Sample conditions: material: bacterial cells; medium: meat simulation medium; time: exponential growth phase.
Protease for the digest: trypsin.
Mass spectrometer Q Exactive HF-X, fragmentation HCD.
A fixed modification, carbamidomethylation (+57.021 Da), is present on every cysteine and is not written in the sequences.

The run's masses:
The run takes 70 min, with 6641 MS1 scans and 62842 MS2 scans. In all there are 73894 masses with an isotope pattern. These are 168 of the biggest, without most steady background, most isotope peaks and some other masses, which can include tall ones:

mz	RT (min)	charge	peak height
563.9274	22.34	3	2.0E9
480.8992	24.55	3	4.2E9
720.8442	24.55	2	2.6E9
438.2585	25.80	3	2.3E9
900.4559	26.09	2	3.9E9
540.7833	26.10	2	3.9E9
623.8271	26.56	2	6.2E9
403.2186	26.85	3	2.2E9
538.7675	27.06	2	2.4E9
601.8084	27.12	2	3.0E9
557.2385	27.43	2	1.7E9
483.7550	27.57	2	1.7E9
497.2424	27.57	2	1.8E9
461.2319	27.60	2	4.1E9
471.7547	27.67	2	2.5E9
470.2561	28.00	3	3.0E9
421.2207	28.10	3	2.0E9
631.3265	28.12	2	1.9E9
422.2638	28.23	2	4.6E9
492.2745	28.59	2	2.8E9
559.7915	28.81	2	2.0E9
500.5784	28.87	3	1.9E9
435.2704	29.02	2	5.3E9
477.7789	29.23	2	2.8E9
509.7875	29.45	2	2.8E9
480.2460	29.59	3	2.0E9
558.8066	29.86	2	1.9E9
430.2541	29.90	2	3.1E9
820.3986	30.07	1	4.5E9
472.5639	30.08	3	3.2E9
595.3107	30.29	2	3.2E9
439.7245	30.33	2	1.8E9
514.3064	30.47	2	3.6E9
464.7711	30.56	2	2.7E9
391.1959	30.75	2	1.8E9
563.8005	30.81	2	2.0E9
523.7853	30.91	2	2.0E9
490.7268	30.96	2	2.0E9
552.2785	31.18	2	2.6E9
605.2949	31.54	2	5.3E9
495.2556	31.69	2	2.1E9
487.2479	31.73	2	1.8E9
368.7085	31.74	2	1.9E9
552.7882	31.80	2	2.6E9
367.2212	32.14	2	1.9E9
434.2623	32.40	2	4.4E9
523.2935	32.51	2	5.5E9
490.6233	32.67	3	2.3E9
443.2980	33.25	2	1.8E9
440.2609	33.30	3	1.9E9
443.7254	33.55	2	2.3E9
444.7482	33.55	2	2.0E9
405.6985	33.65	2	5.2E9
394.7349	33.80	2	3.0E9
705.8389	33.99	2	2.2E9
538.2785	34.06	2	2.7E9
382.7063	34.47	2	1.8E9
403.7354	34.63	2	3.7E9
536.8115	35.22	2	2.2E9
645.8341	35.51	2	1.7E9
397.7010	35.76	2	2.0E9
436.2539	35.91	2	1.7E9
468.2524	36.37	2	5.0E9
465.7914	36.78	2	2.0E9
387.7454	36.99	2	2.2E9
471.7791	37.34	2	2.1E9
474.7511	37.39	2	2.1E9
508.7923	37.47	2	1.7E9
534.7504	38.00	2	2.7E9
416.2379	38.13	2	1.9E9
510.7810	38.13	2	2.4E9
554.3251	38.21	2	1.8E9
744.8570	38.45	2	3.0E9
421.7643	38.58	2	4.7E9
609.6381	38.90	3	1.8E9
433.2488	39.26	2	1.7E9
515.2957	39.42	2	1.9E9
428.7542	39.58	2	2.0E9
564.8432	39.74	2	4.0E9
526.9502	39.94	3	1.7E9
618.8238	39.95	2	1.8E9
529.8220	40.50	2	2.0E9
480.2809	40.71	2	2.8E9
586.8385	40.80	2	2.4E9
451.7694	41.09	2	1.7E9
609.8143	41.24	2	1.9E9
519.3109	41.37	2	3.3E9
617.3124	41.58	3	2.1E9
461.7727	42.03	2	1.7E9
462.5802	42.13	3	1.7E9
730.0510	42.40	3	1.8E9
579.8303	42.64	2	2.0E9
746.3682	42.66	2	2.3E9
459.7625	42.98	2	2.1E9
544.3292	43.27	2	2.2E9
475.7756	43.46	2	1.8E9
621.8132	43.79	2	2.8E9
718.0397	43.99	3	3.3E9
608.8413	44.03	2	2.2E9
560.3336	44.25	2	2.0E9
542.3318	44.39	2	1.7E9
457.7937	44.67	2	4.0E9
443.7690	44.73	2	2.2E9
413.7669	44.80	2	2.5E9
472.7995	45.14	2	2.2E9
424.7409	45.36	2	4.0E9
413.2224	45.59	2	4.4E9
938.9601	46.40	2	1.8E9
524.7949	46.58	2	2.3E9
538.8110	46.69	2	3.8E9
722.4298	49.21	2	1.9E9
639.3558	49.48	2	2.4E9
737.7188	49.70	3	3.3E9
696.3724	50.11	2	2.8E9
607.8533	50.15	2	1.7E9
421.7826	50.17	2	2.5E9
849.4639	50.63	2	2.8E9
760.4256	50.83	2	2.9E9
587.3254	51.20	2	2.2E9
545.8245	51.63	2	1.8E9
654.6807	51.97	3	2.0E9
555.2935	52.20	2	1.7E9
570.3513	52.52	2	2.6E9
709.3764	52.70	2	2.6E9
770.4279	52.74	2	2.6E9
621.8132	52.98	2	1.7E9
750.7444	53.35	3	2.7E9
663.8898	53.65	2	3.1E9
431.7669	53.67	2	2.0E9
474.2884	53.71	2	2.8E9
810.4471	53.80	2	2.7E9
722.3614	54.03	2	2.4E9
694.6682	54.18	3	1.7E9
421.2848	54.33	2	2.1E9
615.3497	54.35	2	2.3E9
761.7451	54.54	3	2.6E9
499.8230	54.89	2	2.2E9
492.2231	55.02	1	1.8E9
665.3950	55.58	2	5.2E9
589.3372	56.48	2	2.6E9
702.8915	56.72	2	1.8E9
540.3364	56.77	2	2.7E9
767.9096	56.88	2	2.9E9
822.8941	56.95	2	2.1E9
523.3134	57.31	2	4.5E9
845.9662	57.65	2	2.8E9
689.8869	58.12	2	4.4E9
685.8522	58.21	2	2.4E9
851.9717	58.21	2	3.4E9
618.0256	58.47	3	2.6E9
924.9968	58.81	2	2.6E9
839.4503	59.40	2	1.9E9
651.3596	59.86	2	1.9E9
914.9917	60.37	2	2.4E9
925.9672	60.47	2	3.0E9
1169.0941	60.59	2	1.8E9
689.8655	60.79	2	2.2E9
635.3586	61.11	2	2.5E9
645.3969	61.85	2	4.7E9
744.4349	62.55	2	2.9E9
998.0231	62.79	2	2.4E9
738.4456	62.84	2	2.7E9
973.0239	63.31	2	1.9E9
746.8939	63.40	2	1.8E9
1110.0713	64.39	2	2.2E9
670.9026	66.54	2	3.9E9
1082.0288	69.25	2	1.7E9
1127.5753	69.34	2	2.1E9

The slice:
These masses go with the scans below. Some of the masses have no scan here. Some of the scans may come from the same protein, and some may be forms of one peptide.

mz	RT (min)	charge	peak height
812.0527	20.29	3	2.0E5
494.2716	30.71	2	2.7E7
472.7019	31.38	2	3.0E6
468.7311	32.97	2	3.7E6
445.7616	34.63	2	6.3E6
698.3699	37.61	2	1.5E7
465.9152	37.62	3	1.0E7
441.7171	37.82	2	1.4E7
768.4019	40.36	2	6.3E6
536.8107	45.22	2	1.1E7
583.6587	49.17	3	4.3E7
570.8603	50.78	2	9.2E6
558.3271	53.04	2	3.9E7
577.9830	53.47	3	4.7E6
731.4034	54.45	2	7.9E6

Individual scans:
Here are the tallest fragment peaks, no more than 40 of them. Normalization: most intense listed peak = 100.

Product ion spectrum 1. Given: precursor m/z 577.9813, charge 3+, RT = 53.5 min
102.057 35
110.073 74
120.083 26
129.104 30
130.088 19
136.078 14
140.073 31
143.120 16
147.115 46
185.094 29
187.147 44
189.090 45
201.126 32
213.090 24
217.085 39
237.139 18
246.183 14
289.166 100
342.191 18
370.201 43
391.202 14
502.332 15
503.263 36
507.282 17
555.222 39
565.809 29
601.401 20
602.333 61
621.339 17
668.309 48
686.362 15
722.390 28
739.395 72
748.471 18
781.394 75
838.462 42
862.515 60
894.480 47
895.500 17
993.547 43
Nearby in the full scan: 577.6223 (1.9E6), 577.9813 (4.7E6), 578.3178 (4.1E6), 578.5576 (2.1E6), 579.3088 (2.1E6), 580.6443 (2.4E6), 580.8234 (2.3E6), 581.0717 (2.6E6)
Sequence: RN[-17.0265]DADLLIVHVVDNR
Chance of being right: 70%
Interpreted peaks:
ion	m/z
y2	289.17
y4	503.26
y5	602.33
y6	739.40
y6(2+)	370.20
y7	838.46
b5	555.22
b6	668.31
b7	781.39
b7(2+)	391.20
b8	894.48
b9	993.55
b10(2+)	565.81
b13(2+)	722.39
int(VH)	237.14
imm(H)	110.07

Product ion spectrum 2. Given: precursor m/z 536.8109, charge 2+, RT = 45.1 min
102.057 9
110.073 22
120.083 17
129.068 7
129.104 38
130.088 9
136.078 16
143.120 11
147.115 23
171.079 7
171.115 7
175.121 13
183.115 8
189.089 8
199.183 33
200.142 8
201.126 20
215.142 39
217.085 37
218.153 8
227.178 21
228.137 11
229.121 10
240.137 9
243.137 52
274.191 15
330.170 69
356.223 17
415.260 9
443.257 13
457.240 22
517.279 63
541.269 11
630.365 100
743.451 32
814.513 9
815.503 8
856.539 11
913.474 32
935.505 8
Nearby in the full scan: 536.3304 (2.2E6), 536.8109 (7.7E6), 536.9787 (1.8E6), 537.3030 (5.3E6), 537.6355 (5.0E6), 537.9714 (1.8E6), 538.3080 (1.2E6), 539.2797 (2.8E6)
Sequence: TDLIIGGEVR
Chance of being right: 99%
Interpreted peaks:
ion	m/z
y1	175.12
y2	274.19
y5	517.28
y6	630.37
y7	743.45
y8	856.54
b2	217.09
b3	330.17
b4	443.26
a2	189.09
a4	415.26
int(IG-CO)	143.12
int(IG)	171.12
int(LI-CO)	199.18
int(DL-CO)	201.13
int(LI)	227.18
int(IGG)	228.14
int(DL)	229.12
imm(E)	102.06

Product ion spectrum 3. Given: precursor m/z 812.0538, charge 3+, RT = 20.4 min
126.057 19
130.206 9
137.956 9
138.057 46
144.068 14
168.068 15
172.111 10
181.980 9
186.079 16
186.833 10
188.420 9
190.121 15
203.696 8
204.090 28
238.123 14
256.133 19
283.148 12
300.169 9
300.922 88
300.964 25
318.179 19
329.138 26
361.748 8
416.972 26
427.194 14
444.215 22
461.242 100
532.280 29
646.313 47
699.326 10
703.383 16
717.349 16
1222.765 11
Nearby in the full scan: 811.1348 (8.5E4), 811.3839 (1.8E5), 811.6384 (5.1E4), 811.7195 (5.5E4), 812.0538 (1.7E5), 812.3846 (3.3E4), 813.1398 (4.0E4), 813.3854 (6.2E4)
Sequence: no peptide assigned

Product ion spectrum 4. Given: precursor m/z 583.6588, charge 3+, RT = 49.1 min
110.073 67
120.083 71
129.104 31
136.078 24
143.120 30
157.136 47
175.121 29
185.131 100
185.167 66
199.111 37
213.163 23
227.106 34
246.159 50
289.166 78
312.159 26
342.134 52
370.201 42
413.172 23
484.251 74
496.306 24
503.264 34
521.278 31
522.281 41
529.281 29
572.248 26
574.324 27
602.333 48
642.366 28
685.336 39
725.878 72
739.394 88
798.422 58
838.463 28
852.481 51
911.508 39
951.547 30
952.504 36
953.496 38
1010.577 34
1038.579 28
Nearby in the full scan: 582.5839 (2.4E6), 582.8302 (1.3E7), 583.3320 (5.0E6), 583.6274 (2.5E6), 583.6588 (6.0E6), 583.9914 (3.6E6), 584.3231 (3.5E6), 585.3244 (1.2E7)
Sequence: RNDADLLIVHVVDNR
Chance of being right: 99%
Interpreted peaks:
ion	m/z
y1	175.12
y2	289.17
y4	503.26
y5	602.33
y6	739.39
y6(2+)	370.20
y7	838.46
y8	951.55
b5	572.25
b6	685.34
b7	798.42
b8	911.51
b9	1010.58
b10(2+)	574.32
imm(H)	110.07

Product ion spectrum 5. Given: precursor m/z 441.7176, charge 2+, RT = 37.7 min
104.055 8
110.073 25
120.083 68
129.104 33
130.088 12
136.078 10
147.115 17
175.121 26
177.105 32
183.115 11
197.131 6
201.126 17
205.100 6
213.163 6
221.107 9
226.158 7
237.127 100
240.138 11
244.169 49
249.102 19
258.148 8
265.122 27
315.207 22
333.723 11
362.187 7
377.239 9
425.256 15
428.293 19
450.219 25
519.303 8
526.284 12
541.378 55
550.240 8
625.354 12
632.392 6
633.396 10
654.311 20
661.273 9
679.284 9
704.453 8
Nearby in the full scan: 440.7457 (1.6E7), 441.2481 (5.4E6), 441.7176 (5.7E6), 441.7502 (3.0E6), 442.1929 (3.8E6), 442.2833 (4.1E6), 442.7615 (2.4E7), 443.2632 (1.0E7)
Sequence: EVGFGMSR
Chance of being right: 90%
Interpreted peaks:
ion	m/z
y1	175.12
y4	450.22
y6	654.31
a2	201.13
a3	258.15
imm(M)	104.06
imm(F)	120.08

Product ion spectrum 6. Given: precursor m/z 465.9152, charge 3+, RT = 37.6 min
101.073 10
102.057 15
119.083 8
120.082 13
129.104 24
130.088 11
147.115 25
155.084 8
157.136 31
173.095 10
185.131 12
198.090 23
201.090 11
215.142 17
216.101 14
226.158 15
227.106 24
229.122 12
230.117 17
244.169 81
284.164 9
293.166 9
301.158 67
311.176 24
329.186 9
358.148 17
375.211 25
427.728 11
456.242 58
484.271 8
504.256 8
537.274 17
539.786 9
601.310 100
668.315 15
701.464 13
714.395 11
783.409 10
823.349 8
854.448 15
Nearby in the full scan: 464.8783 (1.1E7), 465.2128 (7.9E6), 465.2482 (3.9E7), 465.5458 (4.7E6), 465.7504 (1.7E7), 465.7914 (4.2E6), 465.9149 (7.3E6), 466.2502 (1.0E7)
Sequence: EAVEIAEEHAGLK
Chance of being right: 90%
Interpreted peaks:
ion	m/z
y1	147.12
y7	783.41
y8	854.45
y8(2+)	427.73
y9(2+)	484.27
b2	201.09
y1-H2O	129.10
y1-NH3	130.09
y10-H2O(2+)	539.79
a1	102.06
a2	173.10
Another precursor seems to contribute: QSIPEMPK, 2+, precursor 465.25. Ions: b2 216.10, y2 244.17, b3 329.19, y3 375.21, y4 504.26, y5 601.31, y6 714.40

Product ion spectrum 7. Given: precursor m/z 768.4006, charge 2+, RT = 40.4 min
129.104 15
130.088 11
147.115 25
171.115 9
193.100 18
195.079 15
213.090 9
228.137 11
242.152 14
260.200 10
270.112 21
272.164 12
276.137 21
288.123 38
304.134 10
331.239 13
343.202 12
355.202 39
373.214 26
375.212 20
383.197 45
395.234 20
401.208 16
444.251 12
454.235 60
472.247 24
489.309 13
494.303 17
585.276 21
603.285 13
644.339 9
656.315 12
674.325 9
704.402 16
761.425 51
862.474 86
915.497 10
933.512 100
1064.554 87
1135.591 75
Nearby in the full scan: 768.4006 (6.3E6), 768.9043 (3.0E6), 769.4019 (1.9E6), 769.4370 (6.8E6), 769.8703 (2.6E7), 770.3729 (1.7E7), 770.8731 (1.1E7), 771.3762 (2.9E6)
Sequence: ETGLAMATGSQSAAIK
Chance of being right: 99%
Interpreted peaks:
ion	m/z
y1	147.12
y2	260.20
y3	331.24
y5	489.31
y7	704.40
y8	761.43
y9	862.47
y10	933.51
y11	1064.55
y12	1135.59
b3	288.12
b4	401.21
b5	472.25
b6	603.29
b7	674.33
y1-H2O	129.10
y1-NH3	130.09
y10-H2O	915.50
b2-H2O	213.09
b3-H2O	270.11
b4-H2O	383.20
b5-H2O	454.24
b6-H2O	585.28
b7-H2O	656.32
a4	373.21
a5	444.25
int(GL)	171.12
int(GLA)	242.15
int(TGL)	272.16
int(MAT)	304.13
int(TGLA)	343.20

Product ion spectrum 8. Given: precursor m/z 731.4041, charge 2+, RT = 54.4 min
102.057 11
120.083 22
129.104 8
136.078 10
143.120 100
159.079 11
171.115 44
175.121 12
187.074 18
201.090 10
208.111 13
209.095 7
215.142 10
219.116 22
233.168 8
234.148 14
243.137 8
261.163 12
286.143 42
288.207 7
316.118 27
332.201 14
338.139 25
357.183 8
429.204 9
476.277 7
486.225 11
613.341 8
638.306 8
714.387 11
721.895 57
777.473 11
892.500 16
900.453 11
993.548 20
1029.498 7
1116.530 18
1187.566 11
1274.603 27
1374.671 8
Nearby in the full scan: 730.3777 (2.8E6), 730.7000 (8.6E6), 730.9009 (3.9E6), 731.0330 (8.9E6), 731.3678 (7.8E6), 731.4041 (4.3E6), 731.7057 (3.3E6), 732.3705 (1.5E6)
Sequence: QPELTDTFQIIR with an M+1 precursor
Chance of being right: 90%
Interpreted peaks:
ion	m/z
y1	175.12
y2	288.21
y6	777.47
y7	892.50
y8	993.55
b2-H2O	208.11
b2-NH3	209.10
b3-NH3	338.14
p-H2O(2+)	721.90
imm(E)	102.06
imm(F)	120.08

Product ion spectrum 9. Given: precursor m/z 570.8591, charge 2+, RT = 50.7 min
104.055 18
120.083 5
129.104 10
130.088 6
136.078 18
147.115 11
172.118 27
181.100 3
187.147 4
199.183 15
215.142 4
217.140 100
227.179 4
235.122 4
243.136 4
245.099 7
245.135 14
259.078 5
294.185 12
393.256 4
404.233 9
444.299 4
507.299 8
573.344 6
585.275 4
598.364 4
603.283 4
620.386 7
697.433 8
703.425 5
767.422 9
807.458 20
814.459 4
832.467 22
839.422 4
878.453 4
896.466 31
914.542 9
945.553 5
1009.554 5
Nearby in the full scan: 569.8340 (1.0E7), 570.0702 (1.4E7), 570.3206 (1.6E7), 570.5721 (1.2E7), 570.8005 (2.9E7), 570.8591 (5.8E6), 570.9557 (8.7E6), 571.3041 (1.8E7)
Sequence: IINGDLALIAK
Chance of being right: 60%
Interpreted peaks:
ion	m/z
y1	147.12
y9	914.54
b2	227.18
y1-NH3	130.09
a2	199.18

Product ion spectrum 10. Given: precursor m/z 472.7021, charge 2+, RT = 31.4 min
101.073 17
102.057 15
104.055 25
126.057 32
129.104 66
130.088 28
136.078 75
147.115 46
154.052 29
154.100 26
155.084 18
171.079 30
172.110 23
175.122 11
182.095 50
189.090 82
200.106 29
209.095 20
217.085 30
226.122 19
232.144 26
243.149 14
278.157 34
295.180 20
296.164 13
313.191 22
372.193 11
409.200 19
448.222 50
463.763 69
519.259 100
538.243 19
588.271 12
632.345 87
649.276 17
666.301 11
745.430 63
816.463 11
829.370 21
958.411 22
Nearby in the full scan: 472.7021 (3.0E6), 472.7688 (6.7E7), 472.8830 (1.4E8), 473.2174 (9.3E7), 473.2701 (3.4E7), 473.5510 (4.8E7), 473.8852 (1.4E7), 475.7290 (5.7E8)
Sequence: DYQM[+15.9949]M[+15.9949]PK
Chance of being right: 80%
Interpreted peaks:
ion	m/z
y1	147.12
y4	538.24
y5	666.30
y6	829.37
y1-NH3	130.09
y5-NH3	649.28
imm(M)	104.06
imm(Y)	136.08

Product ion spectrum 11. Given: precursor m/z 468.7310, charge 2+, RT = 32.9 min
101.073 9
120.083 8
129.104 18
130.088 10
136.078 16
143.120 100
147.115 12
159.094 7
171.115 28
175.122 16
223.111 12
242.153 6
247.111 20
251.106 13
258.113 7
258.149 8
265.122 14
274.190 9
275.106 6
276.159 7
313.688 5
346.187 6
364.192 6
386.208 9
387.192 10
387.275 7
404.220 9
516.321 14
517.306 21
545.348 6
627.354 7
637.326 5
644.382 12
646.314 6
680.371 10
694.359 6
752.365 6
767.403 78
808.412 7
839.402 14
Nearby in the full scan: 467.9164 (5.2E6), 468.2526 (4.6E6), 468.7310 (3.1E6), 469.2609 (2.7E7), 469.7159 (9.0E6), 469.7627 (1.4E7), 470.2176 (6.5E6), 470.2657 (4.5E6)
Sequence: PSDYDALR
Chance of being right: 80%
Interpreted peaks:
ion	m/z
y1	175.12
y5	637.33
y6	752.37
y7	839.40
imm(Y)	136.08

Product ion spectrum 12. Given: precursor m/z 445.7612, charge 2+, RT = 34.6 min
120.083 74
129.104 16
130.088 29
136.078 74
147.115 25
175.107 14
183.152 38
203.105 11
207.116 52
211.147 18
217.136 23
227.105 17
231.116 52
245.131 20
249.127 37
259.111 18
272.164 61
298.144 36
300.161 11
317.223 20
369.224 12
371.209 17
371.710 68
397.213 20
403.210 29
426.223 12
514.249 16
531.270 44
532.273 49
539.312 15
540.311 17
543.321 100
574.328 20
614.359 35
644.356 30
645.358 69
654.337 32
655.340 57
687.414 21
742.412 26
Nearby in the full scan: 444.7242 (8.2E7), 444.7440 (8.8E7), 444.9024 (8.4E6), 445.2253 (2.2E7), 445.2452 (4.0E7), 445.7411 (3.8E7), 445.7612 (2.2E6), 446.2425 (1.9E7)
Sequence: TTIADLQK with an M+1 precursor
Chance of being right: 35%
Interpreted peaks:
ion	m/z
y1	147.12
y5	574.33
y6	687.41
b2	203.11
y1-NH3	130.09
a2	175.11

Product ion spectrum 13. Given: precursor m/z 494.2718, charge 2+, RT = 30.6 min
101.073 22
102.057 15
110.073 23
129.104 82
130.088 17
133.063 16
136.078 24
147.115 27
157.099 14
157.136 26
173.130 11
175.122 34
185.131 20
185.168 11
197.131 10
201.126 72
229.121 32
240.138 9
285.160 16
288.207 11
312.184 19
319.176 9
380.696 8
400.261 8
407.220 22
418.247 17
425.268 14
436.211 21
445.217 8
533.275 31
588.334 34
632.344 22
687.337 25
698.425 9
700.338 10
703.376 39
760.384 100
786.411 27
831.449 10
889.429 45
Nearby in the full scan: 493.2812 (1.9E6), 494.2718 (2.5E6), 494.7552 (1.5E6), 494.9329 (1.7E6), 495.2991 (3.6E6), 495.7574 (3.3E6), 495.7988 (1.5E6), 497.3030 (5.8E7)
Sequence: GVQAVDVSGR
Chance of being right: 99%
Interpreted peaks:
ion	m/z
y1	175.12
y3	319.18
y4	418.25
y5	533.28
y6	632.34
y7	703.38
y8	831.45
b2	157.10
b3	285.16
y8-H2O(2+)	407.22
a2	129.10
imm(Q)	101.07

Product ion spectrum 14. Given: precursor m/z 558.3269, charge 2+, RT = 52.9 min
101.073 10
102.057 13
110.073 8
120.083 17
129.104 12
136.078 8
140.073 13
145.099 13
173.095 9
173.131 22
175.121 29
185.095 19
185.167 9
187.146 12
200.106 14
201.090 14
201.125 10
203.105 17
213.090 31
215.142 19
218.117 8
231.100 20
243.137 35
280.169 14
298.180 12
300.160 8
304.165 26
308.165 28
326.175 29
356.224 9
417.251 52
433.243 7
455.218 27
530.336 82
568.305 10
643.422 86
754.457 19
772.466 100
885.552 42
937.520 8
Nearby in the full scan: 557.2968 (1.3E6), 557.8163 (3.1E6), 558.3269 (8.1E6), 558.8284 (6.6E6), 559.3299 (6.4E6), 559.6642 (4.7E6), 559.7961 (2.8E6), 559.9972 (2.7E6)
Sequence: ETIELLIER
Chance of being right: 99%
Interpreted peaks:
ion	m/z
y1	175.12
y2	304.17
y3	417.25
y4	530.34
y5	643.42
y6	772.47
y7	885.55
b2	231.10
y6-H2O	754.46
b2-H2O	213.09
b3-H2O	326.18
b4-H2O	455.22
b5-H2O	568.31
a1	102.06
a2	203.11
int(TI-CO)	187.15
int(TI)	215.14
int(IE)	243.14
int(IEL)	356.22

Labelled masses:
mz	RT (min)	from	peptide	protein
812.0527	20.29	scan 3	unknown	-
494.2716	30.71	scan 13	GVQAVDVSGR	fni
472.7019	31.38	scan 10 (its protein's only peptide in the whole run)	DYQM[+15.9949]M[+15.9949]PK (uncertain)	WxL domain-containing protein (A0AAW9KA86), if the peptide is right (rests on one peptide)
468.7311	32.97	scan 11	PSDYDALR (uncertain)	fni, if the peptide is right
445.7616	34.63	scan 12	TTIADLQK with an M+1 precursor (only a guess)	fni, if the peptide is right
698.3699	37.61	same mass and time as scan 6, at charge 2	EAVEIAEEHAGLK	DUF5590 domain-containing protein (A0AAW9K3X5)
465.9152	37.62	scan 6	EAVEIAEEHAGLK	DUF5590 domain-containing protein (A0AAW9K3X5)
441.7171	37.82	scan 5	EVGFGMSR	fni
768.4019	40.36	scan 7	ETGLAMATGSQSAAIK	fni
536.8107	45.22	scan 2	TDLIIGGEVR	fni
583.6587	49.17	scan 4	RNDADLLIVHVVDNR	Universal stress protein (A0AAW9JWV2)
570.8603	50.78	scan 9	IINGDLALIAK (uncertain)	fni, if the peptide is right
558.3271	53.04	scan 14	ETIELLIER	fni
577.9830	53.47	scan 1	RN[-17.0265]DADLLIVHVVDNR (uncertain)	Universal stress protein (A0AAW9JWV2), if the peptide is right
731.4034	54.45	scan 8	QPELTDTFQIIR with an M+1 precursor	fni

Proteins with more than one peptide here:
- Scans 2, 5, 7, 8, 13 and 14: 6 peptides of Isopentenyl-diphosphate delta-isomerase (fni, A0AAW9JZC8). These scans cover residues 84-111, 185-211 and 325-334 of its 354 residues. Scans 9, 11 and 12 may belong here too.